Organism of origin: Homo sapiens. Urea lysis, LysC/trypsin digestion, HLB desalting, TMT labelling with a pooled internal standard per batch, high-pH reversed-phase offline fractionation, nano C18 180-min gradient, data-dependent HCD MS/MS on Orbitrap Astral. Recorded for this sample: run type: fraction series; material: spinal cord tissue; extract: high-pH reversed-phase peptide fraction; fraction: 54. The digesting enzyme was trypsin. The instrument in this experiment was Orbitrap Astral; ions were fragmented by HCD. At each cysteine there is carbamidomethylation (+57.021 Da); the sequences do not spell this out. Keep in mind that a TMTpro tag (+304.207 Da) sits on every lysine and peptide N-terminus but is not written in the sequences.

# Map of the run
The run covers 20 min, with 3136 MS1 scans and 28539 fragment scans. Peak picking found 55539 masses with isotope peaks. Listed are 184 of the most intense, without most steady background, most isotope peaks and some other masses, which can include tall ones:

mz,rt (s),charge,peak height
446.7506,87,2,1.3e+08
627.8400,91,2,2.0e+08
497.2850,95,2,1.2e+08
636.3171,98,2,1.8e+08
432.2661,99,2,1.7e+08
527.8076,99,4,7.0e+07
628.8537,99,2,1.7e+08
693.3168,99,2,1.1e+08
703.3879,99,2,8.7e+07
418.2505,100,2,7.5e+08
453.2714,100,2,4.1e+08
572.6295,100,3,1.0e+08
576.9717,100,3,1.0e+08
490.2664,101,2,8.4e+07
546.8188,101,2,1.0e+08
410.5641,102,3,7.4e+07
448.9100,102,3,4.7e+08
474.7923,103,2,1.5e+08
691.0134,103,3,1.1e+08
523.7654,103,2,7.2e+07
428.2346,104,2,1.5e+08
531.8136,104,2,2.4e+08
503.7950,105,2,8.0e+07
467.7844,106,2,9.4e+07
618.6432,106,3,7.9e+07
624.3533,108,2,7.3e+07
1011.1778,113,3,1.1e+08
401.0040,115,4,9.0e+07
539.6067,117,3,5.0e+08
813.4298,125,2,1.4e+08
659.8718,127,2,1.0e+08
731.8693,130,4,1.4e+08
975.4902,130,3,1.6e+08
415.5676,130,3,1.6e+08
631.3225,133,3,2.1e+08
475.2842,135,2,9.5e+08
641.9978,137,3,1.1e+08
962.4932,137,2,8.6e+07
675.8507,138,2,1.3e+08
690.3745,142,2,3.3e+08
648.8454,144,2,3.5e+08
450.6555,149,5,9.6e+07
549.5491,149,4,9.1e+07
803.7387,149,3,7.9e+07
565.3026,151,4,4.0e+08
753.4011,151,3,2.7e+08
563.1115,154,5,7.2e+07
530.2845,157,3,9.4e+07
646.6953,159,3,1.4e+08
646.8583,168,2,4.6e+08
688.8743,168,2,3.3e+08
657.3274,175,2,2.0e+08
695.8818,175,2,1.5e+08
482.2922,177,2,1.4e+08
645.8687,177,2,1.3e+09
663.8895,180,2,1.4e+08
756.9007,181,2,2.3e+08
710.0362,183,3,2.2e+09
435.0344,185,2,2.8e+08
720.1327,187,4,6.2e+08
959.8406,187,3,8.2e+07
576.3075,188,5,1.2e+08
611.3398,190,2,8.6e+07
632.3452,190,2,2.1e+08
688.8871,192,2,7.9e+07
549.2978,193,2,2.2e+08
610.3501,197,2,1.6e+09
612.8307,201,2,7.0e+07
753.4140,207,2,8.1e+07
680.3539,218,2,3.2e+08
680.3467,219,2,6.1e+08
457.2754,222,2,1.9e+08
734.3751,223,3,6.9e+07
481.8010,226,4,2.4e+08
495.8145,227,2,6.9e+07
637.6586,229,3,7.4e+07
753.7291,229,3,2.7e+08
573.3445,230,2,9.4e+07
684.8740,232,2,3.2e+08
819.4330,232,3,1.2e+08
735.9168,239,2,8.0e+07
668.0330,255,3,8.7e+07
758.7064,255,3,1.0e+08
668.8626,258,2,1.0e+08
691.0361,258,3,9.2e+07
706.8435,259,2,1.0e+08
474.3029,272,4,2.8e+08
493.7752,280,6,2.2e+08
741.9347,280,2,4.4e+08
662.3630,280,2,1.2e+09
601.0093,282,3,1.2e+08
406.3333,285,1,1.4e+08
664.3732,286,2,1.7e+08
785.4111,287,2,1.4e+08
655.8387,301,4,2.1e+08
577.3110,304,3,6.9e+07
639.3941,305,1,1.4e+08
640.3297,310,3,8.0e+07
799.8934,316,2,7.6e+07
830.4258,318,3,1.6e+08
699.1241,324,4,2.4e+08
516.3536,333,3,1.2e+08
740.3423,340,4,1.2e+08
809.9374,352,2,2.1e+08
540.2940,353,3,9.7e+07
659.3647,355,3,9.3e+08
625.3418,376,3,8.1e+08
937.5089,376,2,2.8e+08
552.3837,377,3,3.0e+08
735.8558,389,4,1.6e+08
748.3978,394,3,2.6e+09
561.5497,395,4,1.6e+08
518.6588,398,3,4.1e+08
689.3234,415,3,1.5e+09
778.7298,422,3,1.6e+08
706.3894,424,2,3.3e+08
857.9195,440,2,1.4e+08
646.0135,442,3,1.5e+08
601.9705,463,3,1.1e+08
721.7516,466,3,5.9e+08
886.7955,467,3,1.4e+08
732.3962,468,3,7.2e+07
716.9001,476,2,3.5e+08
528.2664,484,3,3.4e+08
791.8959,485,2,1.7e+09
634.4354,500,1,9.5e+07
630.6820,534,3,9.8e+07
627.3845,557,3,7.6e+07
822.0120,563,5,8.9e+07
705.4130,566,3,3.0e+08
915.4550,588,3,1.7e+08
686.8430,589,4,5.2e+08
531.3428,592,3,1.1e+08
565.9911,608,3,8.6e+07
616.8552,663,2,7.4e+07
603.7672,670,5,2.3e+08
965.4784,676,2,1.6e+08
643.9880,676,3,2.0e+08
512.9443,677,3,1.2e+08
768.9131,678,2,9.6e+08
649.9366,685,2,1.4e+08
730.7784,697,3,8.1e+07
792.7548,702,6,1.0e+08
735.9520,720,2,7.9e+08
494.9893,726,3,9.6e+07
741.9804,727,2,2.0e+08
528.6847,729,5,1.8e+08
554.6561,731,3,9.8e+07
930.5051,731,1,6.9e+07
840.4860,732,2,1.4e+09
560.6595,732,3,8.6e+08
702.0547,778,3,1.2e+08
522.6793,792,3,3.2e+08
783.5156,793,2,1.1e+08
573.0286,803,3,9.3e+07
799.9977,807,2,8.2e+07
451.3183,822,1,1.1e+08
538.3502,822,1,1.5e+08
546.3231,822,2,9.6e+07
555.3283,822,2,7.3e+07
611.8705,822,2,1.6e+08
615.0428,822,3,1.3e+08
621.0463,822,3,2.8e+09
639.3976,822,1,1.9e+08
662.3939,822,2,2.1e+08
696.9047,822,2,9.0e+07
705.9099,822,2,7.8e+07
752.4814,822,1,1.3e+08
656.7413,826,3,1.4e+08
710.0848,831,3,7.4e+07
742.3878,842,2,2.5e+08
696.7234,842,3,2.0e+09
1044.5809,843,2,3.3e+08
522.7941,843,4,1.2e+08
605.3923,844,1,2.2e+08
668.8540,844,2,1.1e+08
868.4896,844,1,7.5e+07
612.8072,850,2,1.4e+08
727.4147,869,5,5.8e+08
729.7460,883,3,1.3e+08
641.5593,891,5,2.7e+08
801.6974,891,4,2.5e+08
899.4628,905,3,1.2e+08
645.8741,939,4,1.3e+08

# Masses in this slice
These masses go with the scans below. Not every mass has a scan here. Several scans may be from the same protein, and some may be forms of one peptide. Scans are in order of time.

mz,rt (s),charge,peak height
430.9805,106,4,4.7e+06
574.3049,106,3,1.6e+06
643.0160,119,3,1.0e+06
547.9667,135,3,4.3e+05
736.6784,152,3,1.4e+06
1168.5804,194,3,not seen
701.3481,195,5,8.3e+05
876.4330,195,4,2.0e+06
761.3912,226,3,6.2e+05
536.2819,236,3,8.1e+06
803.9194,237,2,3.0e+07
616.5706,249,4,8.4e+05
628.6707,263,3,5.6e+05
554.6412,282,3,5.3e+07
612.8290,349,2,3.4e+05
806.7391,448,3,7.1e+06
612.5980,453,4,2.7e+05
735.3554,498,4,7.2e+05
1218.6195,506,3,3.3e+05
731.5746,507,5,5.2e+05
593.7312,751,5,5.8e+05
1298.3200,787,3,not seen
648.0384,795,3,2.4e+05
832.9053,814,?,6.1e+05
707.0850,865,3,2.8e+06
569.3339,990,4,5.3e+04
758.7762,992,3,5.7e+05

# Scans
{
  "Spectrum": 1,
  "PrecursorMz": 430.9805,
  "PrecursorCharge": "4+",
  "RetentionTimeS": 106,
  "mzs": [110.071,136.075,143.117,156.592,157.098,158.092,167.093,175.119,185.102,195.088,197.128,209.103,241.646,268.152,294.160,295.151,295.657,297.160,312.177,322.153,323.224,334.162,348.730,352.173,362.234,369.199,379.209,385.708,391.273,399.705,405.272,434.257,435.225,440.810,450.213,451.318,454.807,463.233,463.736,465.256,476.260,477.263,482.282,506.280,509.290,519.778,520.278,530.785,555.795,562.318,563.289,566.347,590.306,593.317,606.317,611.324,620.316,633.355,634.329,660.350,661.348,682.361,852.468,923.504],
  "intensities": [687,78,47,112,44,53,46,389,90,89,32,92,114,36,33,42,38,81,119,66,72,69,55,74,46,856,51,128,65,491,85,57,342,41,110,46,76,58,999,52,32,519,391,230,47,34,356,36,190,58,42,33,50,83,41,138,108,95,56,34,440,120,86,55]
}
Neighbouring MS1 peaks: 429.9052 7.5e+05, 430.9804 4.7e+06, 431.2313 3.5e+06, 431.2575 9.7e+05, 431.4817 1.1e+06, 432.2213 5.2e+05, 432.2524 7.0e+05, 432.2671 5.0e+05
ID: GDP(ox)AHAGLAELGHR
Confidence: 90%
Peak identities:
y(1)	175.119
y(2)	312.177
y(2)^2	156.592
y(3)	369.199
y(3)^2	185.102
y(4)	482.282
y(4)^2	241.646
y(5)	611.324
y(6)	682.361
y(8)	852.468
y(9)	923.504
y(10)^2	530.785
b(1)	362.234
b(2)	477.263
b(3)	590.306
b(4)	661.348
b(5)^2	399.705
b(6)^2	435.225
b(7)^2	463.736
b(8)^2	520.278
b(9)^2	555.795
b(10)^2	620.316
y(1)-NH3	158.092
y(2)-NH3	295.151
y(3)-NH3	352.173
y(4)-NH3	465.256
y(5)-H2O	593.317
y(5)-H2O^2	297.160
a(3)	562.318
a(4)	633.355
internal GH-CO	167.093
internal GH	195.088
internal AH	209.103
internal P(ox)AH	322.153
internal HAGL	379.209
internal P(ox)AHAGL	563.289
immonium H	110.071

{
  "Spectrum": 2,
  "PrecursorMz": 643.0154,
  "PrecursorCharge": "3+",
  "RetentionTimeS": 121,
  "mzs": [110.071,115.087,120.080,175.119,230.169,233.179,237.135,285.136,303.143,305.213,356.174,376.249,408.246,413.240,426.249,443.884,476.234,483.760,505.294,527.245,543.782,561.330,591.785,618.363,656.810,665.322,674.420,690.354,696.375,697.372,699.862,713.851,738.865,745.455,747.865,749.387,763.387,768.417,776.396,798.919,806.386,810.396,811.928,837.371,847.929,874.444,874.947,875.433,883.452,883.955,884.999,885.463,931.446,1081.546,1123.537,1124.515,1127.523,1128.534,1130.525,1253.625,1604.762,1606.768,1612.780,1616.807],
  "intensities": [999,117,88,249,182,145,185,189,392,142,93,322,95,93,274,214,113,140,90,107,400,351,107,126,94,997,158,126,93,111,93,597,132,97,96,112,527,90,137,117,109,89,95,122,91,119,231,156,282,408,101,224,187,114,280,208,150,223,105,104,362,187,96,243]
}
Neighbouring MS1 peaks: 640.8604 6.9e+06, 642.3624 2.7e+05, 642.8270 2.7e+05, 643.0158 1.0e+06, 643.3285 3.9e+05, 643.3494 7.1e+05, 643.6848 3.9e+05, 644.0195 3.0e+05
ID: AANIATDDERDK
Confidence: 90%
Peak identities:
y(4)^2	426.249
y(5)^2	483.760
y(6)	1081.546
y(8)	1253.625
y(11)^2	776.396
b(1)	376.249
b(3)	561.330
b(4)	674.420
b(5)	745.455
b(11)^2	738.865
cleaved tag	305.213

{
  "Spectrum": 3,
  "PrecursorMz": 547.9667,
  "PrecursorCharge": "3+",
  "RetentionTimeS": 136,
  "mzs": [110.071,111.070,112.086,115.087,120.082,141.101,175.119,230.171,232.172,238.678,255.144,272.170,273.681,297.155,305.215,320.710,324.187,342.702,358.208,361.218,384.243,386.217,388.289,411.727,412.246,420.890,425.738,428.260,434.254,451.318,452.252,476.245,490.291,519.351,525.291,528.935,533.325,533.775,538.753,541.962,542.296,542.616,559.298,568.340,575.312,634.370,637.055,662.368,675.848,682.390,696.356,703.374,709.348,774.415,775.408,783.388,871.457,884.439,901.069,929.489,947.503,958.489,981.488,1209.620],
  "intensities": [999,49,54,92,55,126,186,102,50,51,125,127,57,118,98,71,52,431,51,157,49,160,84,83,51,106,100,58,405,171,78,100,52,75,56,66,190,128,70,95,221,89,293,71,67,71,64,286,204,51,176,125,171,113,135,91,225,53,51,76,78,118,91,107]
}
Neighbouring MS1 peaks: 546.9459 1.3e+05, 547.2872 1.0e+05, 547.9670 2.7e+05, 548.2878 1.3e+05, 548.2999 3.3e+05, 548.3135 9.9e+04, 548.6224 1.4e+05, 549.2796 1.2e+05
ID: ELHSPAQVDVSR
Confidence: 99%
Peak identities:
y(1)	175.119
y(3)	361.218
y(4)	476.245
y(5)	575.312
y(6)	703.374
y(7)	774.415
y(8)	871.457
y(9)	958.489
b(1)	434.254
b(3)^2	342.702
b(4)^2	386.217
b(5)-H2O^2	425.738
b(7)-H2O^2	525.291
a(2)	519.351
p-H2O^3	541.962
p-NH3^3	542.296
internal PAQ	297.155
immonium H	110.071
immonium R-NH3	112.086
cleaved tag	305.215

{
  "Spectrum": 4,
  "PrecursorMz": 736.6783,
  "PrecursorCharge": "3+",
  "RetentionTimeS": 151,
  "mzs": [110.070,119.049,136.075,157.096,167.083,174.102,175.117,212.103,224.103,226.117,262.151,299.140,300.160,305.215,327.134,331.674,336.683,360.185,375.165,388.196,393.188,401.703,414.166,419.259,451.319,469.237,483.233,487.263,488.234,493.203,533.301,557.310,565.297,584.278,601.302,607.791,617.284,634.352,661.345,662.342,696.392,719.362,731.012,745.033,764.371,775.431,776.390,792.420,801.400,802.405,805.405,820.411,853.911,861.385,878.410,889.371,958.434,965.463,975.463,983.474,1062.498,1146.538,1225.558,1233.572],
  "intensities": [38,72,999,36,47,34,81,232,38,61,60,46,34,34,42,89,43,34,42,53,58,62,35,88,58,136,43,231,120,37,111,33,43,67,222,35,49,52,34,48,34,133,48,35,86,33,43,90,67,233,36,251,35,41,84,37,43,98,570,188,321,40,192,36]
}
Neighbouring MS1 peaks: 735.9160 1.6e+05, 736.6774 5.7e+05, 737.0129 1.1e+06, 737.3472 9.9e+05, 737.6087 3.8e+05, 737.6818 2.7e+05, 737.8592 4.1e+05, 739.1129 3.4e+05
ID: NNEGTYYSPNYNPQSR
Confidence: 99%
Peak identities:
y(1)	175.117
y(2)	262.151
y(4)	487.263
y(5)	601.302
y(6)	764.371
y(7)	878.410
y(8)	975.463
y(8)^2	488.234
y(9)	1062.498
y(10)	1225.558
b(1)	419.259
b(2)	533.301
b(3)	662.342
b(4)	719.362
b(5)	820.411
b(6)	983.474
b(7)	1146.538
b(8)	1233.572
y(5)-NH3	584.278
y(7)-NH3	861.385
y(8)-NH3	958.434
b(5)-H2O	802.405
b(6)-H2O	965.463
a(3)	634.352
a(5)	792.420
p-NH3^3	731.012
internal PN	212.103
internal PQ	226.117
internal YY-CO	299.140
internal YY	327.134
internal PNY	375.165
internal YYS	414.166
immonium Y	136.075
cleaved tag	305.215

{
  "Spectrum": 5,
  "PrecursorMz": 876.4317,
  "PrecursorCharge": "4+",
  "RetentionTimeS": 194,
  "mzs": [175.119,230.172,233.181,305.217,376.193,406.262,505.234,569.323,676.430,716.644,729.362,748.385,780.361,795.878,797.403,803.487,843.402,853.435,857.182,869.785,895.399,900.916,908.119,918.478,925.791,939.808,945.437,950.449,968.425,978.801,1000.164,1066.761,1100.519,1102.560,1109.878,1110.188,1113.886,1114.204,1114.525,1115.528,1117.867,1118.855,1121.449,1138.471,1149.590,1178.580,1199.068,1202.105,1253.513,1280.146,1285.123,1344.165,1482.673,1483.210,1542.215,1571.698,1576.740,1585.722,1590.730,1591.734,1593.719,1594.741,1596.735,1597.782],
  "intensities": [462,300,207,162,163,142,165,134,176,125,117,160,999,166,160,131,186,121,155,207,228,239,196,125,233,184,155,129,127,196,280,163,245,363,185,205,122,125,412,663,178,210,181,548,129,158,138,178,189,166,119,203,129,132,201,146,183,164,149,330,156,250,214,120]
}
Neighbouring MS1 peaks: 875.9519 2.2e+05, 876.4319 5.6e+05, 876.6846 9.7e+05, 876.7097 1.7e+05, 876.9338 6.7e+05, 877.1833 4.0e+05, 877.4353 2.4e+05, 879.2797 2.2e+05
ID: TYCSEPEKVDKDNEDFQESNR
Confidence: 99%
Peak identities:
y(1)	175.119
y(3)	376.193
y(4)	505.234
y(6)	780.361
y(9)	1138.471
y(11)^2	843.402
y(12)^2	900.916
y(13)^2	950.449
y(16)^3	853.435
y(17)^2	1344.165
y(19)^3	978.801
b(1)	406.262
b(2)	569.323
b(5)	945.437
b(17)^3	1000.164
y(9)-NH3	1121.449

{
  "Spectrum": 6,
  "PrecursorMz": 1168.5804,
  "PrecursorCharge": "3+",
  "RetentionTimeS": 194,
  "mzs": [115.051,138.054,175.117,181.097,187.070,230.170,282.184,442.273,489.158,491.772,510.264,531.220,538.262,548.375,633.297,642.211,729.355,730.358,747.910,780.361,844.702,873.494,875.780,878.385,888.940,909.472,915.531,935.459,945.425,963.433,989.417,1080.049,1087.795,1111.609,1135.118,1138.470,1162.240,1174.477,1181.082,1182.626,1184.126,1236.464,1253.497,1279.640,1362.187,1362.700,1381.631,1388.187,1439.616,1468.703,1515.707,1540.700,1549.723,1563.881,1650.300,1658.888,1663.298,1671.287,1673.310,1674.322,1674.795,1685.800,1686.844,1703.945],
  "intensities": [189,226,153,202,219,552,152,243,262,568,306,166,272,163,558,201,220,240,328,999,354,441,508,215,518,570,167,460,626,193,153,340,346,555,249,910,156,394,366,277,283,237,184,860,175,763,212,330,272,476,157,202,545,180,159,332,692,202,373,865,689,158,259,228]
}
ID: TYCSEPEKVDKDNEDFQESNR with an M+1 precursor
Confidence: 85%
Peak identities:
y(1)	175.117
y(5)	633.297
y(6)	780.361
y(9)	1138.470
y(10)	1253.497
y(11)	1685.800
y(16)^2	1279.640
b(3)	729.355
b(5)	945.425
b(10)^2	909.472
b(15)^2	1362.187
y(10)-NH3	1236.464
y(20)-NH3^2	1540.700
p-H2O^3	1162.240
internal PEKVD	873.494
b(3) isotope	730.358
b(15)^2 isotope	1362.700

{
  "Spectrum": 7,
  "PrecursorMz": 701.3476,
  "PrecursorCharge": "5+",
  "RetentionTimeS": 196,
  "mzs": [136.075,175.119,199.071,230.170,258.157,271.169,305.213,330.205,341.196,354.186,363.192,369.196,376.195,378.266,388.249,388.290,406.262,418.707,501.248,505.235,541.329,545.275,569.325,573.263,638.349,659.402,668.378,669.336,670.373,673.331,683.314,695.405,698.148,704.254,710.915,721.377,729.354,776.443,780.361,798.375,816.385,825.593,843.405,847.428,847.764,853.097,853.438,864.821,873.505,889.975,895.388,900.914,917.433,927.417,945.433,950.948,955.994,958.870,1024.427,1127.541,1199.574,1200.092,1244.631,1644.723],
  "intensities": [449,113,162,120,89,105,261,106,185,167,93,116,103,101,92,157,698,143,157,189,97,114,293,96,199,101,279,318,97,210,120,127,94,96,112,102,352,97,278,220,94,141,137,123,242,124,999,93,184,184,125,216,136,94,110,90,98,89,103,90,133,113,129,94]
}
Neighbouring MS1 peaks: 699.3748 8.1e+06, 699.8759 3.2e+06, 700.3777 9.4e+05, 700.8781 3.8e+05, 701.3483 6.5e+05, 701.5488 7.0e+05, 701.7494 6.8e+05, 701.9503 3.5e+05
Same neutral mass as scan 5, at another charge and at about the same time. Shared peaks include that scan's b(5), y(1), y(3), y(4), y(6), y(11)^2, y(12)^2 and y(16)^3.
ID: TYCSEPEKVDKDNEDFQESNR
Confidence: 99%
Peak identities:
y(1)	175.119
y(3)	376.195
y(4)	505.235
y(6)	780.361
y(7)	895.388
y(8)	1024.427
y(11)^2	843.405
y(12)^2	900.914
y(16)^3	853.438
b(1)	406.262
b(2)	569.325
b(3)	729.354
b(4)	816.385
b(5)	945.433
b(4)-H2O	798.375
b(5)-H2O	927.417
a(1)	378.266
a(2)	541.329
a(5)	917.433
internal PEK	659.402
internal EKVD	776.443
immonium Y	136.075
cleaved tag	305.213

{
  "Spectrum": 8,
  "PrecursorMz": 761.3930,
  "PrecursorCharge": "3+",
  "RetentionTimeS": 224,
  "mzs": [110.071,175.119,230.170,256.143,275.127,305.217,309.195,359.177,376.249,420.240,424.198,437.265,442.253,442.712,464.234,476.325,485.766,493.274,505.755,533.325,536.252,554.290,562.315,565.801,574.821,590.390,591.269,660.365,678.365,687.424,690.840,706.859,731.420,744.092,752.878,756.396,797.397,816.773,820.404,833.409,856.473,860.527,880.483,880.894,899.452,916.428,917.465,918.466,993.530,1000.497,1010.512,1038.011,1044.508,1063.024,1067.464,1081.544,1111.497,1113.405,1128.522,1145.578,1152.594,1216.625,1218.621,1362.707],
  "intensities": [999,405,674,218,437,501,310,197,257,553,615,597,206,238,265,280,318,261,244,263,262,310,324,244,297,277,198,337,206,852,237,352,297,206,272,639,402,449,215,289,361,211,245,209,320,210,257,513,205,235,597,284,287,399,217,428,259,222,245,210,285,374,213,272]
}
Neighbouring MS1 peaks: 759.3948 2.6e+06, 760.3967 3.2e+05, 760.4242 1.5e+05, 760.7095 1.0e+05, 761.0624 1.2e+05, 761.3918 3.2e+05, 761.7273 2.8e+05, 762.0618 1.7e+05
ID: DLAQYDAAHHEEFK
Confidence: 99%
Peak identities:
y(4)	856.473
y(5)	993.530
y(6)^2	565.801
b(1)	420.240
b(2)	533.325
b(6)	1010.512
b(7)	1081.544
b(8)	1152.594
b(13)^2	916.428
immonium H	110.071
cleaved tag	305.217

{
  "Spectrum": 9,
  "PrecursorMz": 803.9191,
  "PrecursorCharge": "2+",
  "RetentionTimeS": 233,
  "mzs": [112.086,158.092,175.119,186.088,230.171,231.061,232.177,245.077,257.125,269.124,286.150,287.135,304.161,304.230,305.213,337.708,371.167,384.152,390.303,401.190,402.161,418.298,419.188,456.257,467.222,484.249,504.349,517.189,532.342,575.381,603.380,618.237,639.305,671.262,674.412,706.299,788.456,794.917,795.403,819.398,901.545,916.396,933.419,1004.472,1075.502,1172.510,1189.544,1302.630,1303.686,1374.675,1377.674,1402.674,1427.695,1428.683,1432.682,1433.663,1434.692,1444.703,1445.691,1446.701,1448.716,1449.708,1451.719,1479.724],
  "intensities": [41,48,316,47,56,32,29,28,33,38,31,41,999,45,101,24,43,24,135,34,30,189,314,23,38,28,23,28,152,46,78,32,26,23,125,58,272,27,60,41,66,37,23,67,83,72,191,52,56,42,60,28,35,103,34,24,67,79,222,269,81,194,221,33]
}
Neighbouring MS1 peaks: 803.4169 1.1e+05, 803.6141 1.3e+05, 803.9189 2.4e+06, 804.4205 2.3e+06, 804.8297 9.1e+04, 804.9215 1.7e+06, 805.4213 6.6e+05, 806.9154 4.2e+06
ID: INAANIATDDER
Confidence: 99%
Peak identities:
y(1)	175.119
y(2)	304.161
y(3)	419.188
y(6)	706.299
y(7)	819.398
y(8)	933.419
y(8)^2	467.222
y(9)	1004.472
y(10)	1075.502
y(11)	1189.544
b(1)	418.298
b(2)	532.342
b(3)	603.380
b(4)	674.412
b(5)	788.456
b(6)	901.545
b(10)	1303.686
y(1)-NH3	158.092
y(2)-H2O	286.150
y(2)-NH3	287.135
y(3)-NH3	402.161
y(4)-NH3	517.189
y(5)-NH3	618.237
y(7)-H2O^2	401.190
y(8)-NH3	916.396
y(11)-NH3	1172.510
a(1)	390.303
a(2)	504.349
a(3)	575.381
p-H2O^2	794.917
p-NH3^2	795.403
internal NA	186.088
internal DD	231.061
internal DE	245.077
internal NAA	257.125
internal NAAN	371.167
immonium R-NH3	112.086
cleaved tag	305.213

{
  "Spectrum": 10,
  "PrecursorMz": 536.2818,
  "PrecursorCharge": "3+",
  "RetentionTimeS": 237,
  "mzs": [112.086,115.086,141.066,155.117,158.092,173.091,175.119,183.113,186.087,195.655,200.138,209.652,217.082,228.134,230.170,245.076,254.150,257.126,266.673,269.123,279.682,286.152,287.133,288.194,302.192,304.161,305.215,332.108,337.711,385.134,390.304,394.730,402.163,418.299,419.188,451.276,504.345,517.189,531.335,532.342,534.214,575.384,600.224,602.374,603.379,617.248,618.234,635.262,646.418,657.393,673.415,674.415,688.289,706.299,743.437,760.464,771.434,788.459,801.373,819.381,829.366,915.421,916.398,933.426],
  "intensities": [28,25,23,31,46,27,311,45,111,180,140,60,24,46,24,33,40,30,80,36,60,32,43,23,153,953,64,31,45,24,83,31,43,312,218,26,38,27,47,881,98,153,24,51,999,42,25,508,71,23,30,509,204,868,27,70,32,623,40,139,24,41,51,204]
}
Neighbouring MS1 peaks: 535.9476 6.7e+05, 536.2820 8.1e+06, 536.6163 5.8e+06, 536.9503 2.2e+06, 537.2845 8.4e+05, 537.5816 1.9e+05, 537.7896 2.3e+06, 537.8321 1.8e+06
Same neutral mass as scan 9, at another charge and at about the same time. The peaks in common include that scan's b(4), b(5), y(1), y(2), y(3), y(6), y(7) and y(8).
ID: INAANIATDDER
Confidence: 99%
Peak identities:
y(1)	175.119
y(2)	304.161
y(3)	419.188
y(4)	534.214
y(5)	635.262
y(6)	706.299
y(7)	819.381
y(8)	933.426
b(1)	418.299
b(2)	532.342
b(3)	603.379
b(4)	674.415
b(5)	788.459
y(1)-NH3	158.092
y(2)-H2O	286.152
y(2)-NH3	287.133
y(3)-NH3	402.163
y(4)-NH3	517.189
y(5)-H2O	617.248
y(5)-NH3	618.234
y(6)-H2O	688.289
y(7)-H2O	801.373
y(8)-H2O	915.421
y(8)-NH3	916.398
b(4)-NH3	657.393
b(5)-NH3	771.434
a(1)	390.304
a(2)	504.345
a(3)	575.384
a(4)	646.418
a(5)	760.464
internal AT	173.091
internal NA	186.087
internal NI-CO	200.138
internal TD	217.082
internal NI	228.134
internal DE	245.076
internal NAA	257.126
internal TDD	332.108
immonium R-NH3	112.086
cleaved tag	305.215

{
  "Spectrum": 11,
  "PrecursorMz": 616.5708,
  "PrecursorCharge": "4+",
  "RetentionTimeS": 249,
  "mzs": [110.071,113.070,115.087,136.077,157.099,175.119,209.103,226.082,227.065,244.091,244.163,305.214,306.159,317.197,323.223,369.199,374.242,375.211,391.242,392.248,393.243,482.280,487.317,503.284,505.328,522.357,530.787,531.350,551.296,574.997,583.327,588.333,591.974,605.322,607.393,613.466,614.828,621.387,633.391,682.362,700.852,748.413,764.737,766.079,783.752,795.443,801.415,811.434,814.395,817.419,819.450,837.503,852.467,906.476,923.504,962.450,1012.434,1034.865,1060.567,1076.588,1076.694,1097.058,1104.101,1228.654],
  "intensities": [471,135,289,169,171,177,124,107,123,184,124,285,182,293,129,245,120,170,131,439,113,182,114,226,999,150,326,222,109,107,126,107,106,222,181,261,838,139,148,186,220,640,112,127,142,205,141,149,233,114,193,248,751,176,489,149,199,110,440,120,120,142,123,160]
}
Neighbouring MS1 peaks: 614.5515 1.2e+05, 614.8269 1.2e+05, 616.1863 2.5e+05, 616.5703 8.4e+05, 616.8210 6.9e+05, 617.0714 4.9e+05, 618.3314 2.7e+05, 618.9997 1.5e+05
ID: SLQDASRGDPAHAGLAELGHR with an M+1 precursor
Confidence: 90%
Peak identities:
y(1)	175.119
y(3)	369.199
y(4)	482.280
y(6)	682.362
y(7)	795.443
y(8)	852.467
y(9)	923.504
y(10)	1060.567
y(10)^2	530.787
y(12)	1228.654
y(12)^2	614.828
y(14)^2	700.852
b(1)	392.248
b(2)	505.328
b(3)	633.391
b(4)	748.413
b(5)	819.450
b(6)	906.476
b(2)-H2O	487.317
b(8)-H2O^2	551.296
internal AH	209.103
internal QD	244.091
immonium H	110.071
cleaved tag	305.214

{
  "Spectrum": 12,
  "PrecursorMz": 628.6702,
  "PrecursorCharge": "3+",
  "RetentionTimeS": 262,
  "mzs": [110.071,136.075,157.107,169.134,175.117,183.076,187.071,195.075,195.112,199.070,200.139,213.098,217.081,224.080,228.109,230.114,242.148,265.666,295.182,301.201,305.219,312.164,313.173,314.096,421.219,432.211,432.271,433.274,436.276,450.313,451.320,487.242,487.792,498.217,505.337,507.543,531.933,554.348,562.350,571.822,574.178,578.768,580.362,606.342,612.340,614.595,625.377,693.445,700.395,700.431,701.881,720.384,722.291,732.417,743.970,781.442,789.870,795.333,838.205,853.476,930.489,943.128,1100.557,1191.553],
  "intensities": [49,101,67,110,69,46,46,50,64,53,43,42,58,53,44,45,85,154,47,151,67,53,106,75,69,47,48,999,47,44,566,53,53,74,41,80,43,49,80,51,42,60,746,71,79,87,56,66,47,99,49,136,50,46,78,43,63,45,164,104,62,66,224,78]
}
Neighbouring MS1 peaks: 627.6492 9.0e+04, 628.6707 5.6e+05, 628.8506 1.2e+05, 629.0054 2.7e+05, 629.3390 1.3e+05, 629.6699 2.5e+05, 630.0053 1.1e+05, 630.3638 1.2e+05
ID: QPVADDTCLEK
Confidence: 99%
Peak identities:
y(1)	451.320
y(2)	580.362
y(3)	693.445
y(4)	853.476
b(1)	433.274
b(4)	700.431
b(6)	930.489
b(8)	1191.553
y(2)-H2O	562.350
internal AD	187.071
internal DT-H2O	199.070
internal DT	217.081
internal PVADD	498.217

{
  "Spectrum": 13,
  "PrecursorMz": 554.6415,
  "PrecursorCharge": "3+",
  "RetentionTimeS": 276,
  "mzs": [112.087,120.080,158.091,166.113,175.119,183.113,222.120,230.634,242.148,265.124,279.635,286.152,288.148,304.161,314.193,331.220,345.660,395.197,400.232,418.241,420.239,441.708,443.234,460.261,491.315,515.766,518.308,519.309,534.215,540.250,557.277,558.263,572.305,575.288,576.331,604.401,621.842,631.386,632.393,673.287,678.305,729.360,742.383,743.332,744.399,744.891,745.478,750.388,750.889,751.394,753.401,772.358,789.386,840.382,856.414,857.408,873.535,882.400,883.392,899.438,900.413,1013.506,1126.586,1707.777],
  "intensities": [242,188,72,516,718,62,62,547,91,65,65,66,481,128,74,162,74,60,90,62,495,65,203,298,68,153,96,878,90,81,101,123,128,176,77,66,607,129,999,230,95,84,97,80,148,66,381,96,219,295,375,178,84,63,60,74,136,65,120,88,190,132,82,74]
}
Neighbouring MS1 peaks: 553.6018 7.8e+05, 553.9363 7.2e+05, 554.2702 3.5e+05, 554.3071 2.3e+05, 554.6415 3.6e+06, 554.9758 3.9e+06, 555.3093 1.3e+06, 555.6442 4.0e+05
ID: DVLLQVDDERR
Confidence: 99%
Peak identities:
y(1)	175.119
y(2)	331.220
y(2)^2	166.113
y(3)	460.261
y(3)^2	230.634
y(4)	575.288
y(4)^2	288.148
y(5)^2	345.660
y(6)	789.386
y(6)^2	395.197
y(8)^2	515.766
y(9)^2	572.305
y(10)^2	621.842
b(1)	420.239
b(2)	519.309
b(3)	632.393
b(4)	745.478
b(5)	873.535
b(10)^2	744.399
y(1)-NH3	158.091
y(2)-NH3	314.193
y(3)-NH3	443.234
y(3)-NH3^2	222.120
y(4)-H2O	557.277
y(4)-NH3	558.263
y(4)-NH3^2	279.635
y(5)-NH3	673.287
y(6)-NH3	772.358
y(7)-H2O	899.438
y(7)-NH3	900.413
y(8)-NH3	1013.506
y(9)-NH3	1126.586
a(2)	491.315
a(3)	604.401
internal LQ	242.148
internal ER	286.152
immonium R-NH3	112.087

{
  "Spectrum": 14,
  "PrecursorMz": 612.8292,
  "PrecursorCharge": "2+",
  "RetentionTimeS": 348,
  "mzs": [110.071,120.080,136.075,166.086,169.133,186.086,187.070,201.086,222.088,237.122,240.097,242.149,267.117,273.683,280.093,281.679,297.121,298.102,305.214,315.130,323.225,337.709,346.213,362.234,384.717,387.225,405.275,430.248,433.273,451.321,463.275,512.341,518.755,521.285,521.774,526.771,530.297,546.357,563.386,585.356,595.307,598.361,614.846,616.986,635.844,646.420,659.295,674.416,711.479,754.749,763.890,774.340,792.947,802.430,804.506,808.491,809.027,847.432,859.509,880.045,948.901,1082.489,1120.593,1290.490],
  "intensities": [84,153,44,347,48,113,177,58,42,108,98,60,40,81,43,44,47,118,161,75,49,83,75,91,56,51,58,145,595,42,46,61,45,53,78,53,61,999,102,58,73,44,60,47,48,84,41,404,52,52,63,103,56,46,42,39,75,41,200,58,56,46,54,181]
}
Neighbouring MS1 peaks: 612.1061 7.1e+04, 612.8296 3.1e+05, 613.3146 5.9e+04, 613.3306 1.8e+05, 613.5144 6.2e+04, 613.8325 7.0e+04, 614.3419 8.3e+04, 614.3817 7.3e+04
ID: GALQQGEAF
Confidence: 99%
Peak identities:
y(1)	166.086
y(2)	237.122
b(1)	362.234
b(2)	433.273
b(3)	546.357
b(4)	674.416
b(6)	859.509
a(2)	405.275
a(4)	646.420
internal QG	186.086
internal GE	187.070
internal EA	201.086
internal LQ	242.149
internal QGE-H2O	297.121
internal QGE	315.130
immonium F	120.080
cleaved tag	305.214

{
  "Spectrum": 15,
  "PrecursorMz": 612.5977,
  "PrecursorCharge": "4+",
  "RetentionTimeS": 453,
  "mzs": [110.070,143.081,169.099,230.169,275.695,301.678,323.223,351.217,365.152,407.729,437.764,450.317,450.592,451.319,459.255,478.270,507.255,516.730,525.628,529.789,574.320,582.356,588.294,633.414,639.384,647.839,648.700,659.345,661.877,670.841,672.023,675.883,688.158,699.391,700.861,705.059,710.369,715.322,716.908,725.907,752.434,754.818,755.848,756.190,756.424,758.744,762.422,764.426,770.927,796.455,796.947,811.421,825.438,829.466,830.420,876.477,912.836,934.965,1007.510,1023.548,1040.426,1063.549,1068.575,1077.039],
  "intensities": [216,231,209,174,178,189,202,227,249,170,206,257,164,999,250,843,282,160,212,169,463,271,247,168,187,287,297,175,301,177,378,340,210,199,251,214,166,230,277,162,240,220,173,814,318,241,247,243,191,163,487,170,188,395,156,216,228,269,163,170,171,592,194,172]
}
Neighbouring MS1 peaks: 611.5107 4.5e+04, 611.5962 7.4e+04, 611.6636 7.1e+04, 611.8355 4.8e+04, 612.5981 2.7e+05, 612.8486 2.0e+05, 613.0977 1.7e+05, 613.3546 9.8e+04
ID: CVIHIHTLATAAVSSMK
Confidence: 90%
Peak identities:
y(1)	451.319
y(2)	582.356
y(4)	756.424
b(4)^2	407.729
b(9)^3	450.592
b(10)^2	725.907
b(12)^2	796.947
b(7)-H2O^2	574.320
b(10)-H2O^2	716.908
b(11)-H2O^2	752.434
immonium H	110.070

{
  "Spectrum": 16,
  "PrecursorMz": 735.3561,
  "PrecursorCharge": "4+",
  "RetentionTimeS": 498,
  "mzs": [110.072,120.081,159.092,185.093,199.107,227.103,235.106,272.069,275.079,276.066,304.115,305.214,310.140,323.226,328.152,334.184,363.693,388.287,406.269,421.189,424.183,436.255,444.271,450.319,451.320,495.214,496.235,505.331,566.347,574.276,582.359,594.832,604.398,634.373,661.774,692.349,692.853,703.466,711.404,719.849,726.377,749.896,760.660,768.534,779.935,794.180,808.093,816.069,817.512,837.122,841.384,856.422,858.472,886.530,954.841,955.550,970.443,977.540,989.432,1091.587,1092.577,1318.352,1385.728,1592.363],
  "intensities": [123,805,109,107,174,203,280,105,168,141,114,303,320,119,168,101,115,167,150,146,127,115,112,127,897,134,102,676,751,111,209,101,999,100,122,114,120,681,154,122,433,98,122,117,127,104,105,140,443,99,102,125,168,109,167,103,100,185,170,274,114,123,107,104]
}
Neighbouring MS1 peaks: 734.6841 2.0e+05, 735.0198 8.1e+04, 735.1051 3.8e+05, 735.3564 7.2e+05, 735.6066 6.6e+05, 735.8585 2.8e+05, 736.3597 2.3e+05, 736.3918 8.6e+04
ID: TVVVNCNPETVSTDFDECDK with an M+1 precursor
Confidence: 99%
Peak identities:
y(1)	451.320
y(2)	566.347
y(3)	726.377
y(3)^2	363.693
y(5)	970.443
b(2)	505.331
b(3)	604.398
b(4)	703.466
b(5)	817.512
b(6)	977.540
b(7)	1091.587
internal PE-CO	199.107
internal PE	227.103
internal NC	275.079
internal CD	276.066
internal STD	304.115
internal PET-H2O	310.140
internal PET	328.152
immonium F	120.081
cleaved tag	305.214

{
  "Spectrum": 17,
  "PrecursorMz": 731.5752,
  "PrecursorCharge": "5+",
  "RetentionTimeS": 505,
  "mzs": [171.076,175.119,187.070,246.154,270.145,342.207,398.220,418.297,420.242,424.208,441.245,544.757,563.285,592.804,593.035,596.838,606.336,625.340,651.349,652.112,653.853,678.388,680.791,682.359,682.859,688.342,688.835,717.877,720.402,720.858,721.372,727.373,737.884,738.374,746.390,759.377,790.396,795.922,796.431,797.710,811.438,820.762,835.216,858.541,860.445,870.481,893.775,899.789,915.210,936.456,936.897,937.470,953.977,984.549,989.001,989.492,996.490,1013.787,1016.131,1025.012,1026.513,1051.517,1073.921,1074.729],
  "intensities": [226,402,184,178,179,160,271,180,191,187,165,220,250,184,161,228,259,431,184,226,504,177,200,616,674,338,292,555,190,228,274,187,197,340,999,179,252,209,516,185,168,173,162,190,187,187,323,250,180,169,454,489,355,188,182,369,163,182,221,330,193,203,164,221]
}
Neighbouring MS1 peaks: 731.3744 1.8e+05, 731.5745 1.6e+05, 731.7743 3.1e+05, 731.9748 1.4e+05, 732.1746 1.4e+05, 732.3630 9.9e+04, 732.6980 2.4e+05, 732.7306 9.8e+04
ID: DSVDSAGTSPTAVLAAGEEVGAGGGPGGGRPGAGTPLR with an M+1 precursor
Confidence: 90%
Peak identities:
y(1)	175.119
y(13)^2	596.838
y(13)^3	398.220
y(14)^2	625.340
y(15)^2	653.853
y(16)^2	682.359
y(17)^2	717.877
y(18)^2	746.390
y(19)^2	795.922
y(20)^2	860.445
y(23)^2	989.001
y(28)^3	811.438
b(1)	420.242
b(3)	606.336
b(4)	721.372
b(7)	936.456
y(18)-NH3^2	737.884
b(5)-H2O	790.396
internal PTA	270.145
y(16)^2 isotope	682.859
y(19)^2 isotope	796.431

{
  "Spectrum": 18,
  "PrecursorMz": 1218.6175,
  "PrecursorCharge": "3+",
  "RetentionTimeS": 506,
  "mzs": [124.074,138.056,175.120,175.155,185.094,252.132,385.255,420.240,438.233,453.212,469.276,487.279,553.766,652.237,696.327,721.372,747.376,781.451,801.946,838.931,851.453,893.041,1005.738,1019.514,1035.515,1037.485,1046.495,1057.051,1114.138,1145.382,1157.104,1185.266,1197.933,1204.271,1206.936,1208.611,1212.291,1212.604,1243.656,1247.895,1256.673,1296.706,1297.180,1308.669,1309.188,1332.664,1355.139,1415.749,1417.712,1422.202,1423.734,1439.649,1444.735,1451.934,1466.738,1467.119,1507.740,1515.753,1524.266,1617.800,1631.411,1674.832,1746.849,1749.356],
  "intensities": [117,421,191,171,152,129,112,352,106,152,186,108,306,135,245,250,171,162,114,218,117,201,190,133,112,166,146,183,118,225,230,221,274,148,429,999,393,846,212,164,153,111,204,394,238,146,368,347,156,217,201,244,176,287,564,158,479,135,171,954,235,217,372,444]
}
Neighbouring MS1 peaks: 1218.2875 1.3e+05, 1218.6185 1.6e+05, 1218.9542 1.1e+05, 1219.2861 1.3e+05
ID: DSVDSAGTSPTAVLAAGEEVGAGGGPGGGRPGAGTPLR with an M+1 precursor
Confidence: 60%
Peak identities:
y(1)	175.120
y(3)	385.255
y(30)^2	1308.669
y(34)^2	1466.738
y(35)^2	1524.266
b(1)	420.240
b(4)	721.372
y(4)-NH3	469.276
y(17)-NH3	1417.712
y(20)-H2O^2	851.453
y(27)-H2O^2	1157.104
y(29)-NH3^2	1256.673
y(35)-NH3^2	1515.753
b(8)-H2O	1019.514
b(36)-NH3^2	1674.832
p-H2O^3	1212.291
p-NH3^3	1212.604

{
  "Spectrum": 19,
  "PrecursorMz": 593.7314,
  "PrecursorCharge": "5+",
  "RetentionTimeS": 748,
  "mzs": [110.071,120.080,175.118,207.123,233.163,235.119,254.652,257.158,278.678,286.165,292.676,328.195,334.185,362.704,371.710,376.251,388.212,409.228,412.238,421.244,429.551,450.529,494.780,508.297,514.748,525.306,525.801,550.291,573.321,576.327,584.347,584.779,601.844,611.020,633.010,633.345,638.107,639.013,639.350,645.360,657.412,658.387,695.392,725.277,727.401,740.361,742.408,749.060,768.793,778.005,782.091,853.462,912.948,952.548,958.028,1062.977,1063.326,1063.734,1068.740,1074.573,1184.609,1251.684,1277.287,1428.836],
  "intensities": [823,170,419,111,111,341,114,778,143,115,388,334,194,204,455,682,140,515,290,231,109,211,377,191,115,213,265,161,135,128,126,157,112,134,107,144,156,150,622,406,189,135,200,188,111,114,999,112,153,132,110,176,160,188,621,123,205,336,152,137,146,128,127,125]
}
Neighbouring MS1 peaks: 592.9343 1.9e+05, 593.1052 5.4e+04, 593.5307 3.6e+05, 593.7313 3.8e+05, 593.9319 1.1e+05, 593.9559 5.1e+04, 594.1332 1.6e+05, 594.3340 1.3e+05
ID: AHAASVFLTLLHFDSPPIPHVPHR with an M+1 precursor
Confidence: 99%
Peak identities:
y(1)	175.118
y(3)	409.228
y(4)	508.297
y(4)^2	254.652
y(5)	645.360
y(8)	952.548
y(9)^2	525.306
y(14)^3	550.291
b(1)	376.251
b(2)^2	257.158
b(3)	584.347
b(3)^2	292.676
b(4)^2	328.195
b(5)	742.408
b(5)^2	371.710
b(6)^2	421.244
b(7)^2	494.780
b(9)^2	601.844
b(10)^2	658.387
b(11)	1428.836
b(15)^2	958.028
b(15)^3	639.013
b(5)-H2O^2	362.704
b(6)-H2O^2	412.238
internal PH-CO	207.123
internal PH	235.119
internal PHV	334.185
immonium H	110.071
immonium F	120.080
b(15)^3 isotope	639.350

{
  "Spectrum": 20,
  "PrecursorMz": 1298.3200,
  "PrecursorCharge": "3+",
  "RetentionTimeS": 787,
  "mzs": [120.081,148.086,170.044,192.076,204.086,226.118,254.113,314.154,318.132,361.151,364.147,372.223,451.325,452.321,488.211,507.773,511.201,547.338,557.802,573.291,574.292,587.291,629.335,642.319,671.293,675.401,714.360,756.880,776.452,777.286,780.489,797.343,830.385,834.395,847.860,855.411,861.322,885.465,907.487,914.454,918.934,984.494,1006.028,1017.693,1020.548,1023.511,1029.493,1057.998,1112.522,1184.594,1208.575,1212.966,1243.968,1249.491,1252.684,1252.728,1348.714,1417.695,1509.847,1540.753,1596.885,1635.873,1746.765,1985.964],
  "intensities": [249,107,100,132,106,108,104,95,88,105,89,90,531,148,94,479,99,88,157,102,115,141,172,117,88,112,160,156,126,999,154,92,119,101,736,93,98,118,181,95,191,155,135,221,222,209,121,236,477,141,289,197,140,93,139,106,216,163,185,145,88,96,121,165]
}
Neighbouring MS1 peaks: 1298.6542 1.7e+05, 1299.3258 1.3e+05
ID: ELAGTMDGEGTLFQTESPQSGSILTEETEVK
Confidence: 90%
Peak identities:
y(1)	451.325
y(4)	780.489
y(8)	1252.684
y(11)	1509.847
y(12)	1596.885
b(2)	547.338
b(4)	675.401
b(5)	776.452
b(6)	907.487
b(9)	1208.575
y(6)-H2O	1020.548
internal TES	318.132
immonium F	120.081

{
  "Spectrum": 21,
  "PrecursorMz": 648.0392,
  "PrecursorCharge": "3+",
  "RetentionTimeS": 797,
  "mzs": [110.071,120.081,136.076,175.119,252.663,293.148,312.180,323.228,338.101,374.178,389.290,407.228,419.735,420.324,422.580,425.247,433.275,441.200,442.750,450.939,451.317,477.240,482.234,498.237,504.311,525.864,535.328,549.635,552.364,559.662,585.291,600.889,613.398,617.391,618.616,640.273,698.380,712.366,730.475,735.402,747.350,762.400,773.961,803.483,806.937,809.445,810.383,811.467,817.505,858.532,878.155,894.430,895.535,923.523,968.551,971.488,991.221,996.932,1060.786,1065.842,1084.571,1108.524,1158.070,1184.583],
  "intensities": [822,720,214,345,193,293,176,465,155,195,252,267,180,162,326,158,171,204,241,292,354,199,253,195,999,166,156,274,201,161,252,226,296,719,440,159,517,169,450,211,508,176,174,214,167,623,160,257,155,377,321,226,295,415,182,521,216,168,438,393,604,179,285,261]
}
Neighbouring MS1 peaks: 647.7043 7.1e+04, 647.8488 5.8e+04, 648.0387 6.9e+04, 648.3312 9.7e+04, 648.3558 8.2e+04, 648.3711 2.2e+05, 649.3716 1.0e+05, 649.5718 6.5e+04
ID: QALLQLCLLLCHR
Confidence: 99%
Peak identities:
y(1)	175.119
y(2)	312.180
y(4)	585.291
y(4)^2	293.148
y(5)	698.380
y(6)	811.467
y(7)	971.488
y(8)	1084.571
b(1)	433.275
b(2)	504.311
b(3)	617.391
b(4)	730.475
b(5)	858.532
immonium H	110.071

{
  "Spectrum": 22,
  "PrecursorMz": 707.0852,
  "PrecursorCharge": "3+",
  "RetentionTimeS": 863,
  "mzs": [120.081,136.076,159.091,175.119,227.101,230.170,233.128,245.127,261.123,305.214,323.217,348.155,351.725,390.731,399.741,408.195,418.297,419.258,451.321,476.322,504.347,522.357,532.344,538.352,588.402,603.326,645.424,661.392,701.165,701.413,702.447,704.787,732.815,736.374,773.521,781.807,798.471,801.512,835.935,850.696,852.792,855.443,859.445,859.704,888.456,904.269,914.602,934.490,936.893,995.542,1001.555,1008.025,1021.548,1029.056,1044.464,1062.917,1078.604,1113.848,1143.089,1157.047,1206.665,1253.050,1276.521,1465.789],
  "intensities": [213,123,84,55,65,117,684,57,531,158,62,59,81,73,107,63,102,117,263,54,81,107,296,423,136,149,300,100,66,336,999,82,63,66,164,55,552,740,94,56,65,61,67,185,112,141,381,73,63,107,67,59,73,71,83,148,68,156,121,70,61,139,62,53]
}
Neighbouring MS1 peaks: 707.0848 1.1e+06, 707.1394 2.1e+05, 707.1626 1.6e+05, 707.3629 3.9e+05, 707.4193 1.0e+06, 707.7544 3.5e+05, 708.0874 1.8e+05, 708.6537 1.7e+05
ID: NIIGVIPYFPYSK
Confidence: 99%
Peak identities:
y(1)	451.321
y(2)	538.352
y(3)	701.413
y(4)	798.471
y(4)^2	399.741
y(7)^2	603.326
b(1)	419.258
b(2)	532.344
b(3)	645.424
b(4)	702.447
b(5)	801.512
b(6)	914.602
y(4)-H2O^2	390.731
a(2)	504.347
a(5)	773.521
internal PY-CO	233.128
internal FP	245.127
internal PY	261.123
internal PYS	348.155
internal PYF	408.195
immonium F	120.081
immonium Y	136.076
cleaved tag	305.214

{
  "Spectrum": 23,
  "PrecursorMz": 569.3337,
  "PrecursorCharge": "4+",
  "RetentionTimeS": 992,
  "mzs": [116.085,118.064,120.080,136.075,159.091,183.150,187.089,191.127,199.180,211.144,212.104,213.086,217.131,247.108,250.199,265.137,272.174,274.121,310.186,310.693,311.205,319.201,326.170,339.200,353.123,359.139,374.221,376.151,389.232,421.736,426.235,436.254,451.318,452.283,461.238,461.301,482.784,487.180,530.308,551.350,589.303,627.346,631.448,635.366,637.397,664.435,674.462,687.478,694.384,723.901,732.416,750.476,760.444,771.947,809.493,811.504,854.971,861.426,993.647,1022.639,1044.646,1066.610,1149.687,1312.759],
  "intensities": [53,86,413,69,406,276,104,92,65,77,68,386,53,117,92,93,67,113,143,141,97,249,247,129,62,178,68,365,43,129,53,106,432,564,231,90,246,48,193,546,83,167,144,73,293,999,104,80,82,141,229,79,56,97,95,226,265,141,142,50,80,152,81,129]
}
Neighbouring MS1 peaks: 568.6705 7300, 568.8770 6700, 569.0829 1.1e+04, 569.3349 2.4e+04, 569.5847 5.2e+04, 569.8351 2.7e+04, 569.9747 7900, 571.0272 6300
ID: FVIFPIQYPDIWK
Confidence: 99%
Peak identities:
y(1)	451.318
y(2)	637.397
y(2)^2	319.201
y(3)	750.476
y(7)^2	627.346
y(9)^2	732.416
b(1)	452.283
b(2)	551.350
b(3)	664.435
b(4)	811.504
b(7)	1149.687
b(8)	1312.759
y(2)-NH3^2	310.693
y(9)-NH3^2	723.901
internal PI-CO	183.150
internal PI	211.144
internal PD	213.086
internal PDI	326.170
internal PIQ	339.200
internal YPD	376.151
immonium F	120.080
immonium Y	136.075
immonium W	159.091

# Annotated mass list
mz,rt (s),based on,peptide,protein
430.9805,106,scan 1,GDP(ox)AHAGLAELGHR,PBXIP1
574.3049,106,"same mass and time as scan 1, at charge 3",GDP(ox)AHAGLAELGHR,PBXIP1
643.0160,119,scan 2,AANIATDDERDK,ATP1B2
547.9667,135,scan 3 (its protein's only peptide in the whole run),ELHSPAQVDVSR,POMT1 (rests on one peptide)
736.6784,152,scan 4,NNEGTYYSPNYNPQSR,CP
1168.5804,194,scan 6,TYCSEPEKVDKDNEDFQESNR with an M+1 precursor,CP
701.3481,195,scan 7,TYCSEPEKVDKDNEDFQESNR,CP
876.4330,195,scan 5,TYCSEPEKVDKDNEDFQESNR,CP
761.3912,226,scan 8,DLAQYDAAHHEEFK,NUCB1
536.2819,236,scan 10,INAANIATDDER,ATP1B2
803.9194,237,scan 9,INAANIATDDER,ATP1B2
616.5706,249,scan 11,SLQDASRGDPAHAGLAELGHR with an M+1 precursor,PBXIP1
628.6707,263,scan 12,QPVADDTCLEK,BRAT1
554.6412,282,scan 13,DVLLQVDDERR,MYH9
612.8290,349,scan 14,GALQQGEAF,PBXIP1
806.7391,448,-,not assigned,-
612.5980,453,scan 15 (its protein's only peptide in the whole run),CVIHIHTLATAAVSSMK,ADD3 (rests on one peptide)
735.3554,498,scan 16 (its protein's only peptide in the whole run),TVVVNCNPETVSTDFDECDK with an M+1 precursor,CPS1 (rests on one peptide)
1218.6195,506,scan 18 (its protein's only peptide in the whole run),DSVDSAGTSPTAVLAAGEEVGAGGGPGGGRPGAGTPLR with an M+1 precursor (uncertain),"TPRG1L, if the peptide is right (rests on one peptide)"
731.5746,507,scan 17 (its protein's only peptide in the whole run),DSVDSAGTSPTAVLAAGEEVGAGGGPGGGRPGAGTPLR with an M+1 precursor,TPRG1L (rests on one peptide)
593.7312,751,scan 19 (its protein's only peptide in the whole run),AHAASVFLTLLHFDSPPIPHVPHR with an M+1 precursor,TBCD (rests on one peptide)
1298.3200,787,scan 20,ELAGTMDGEGTLFQTESPQSGSILTEETEVK,PBXIP1
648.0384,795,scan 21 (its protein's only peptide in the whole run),QALLQLCLLLCHR,TBCD (rests on one peptide)
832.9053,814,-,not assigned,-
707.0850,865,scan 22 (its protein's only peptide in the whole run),NIIGVIPYFPYSK,PRPSAP1 (rests on one peptide)
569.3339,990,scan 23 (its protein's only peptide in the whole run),FVIFPIQYPDIWK,RRM2B (rests on one peptide)
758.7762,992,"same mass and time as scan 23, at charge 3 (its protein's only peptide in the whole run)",FVIFPIQYPDIWK,RRM2B (rests on one peptide)

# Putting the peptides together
- Scans 1, 11, 14 and 20: 4 peptides of Pre-B-cell leukemia transcription factor-interacting protein 1 (PBXIP1, Q96AQ6). These scans cover residues 51-81, 315-323 and 415-435 of its 731 residues.
- Scans 2, 9 and 10: 2 peptides of Sodium/potassium-transporting ATPase subunit beta-2 (ATP1B2, P14415). These scans cover residues 263-276 of its 290 residues.
- Scans 4, 5, 6 and 7: 2 peptides of Ceruloplasmin (CP, P00450). These scans cover residues 238-258 and 485-500 of its 1065 residues.
- Scans 19 and 21: 2 peptides of Tubulin-specific chaperone D (TBCD, Q9BTW9). These scans cover residues 919-942 and 1108-1120 of its 1192 residues.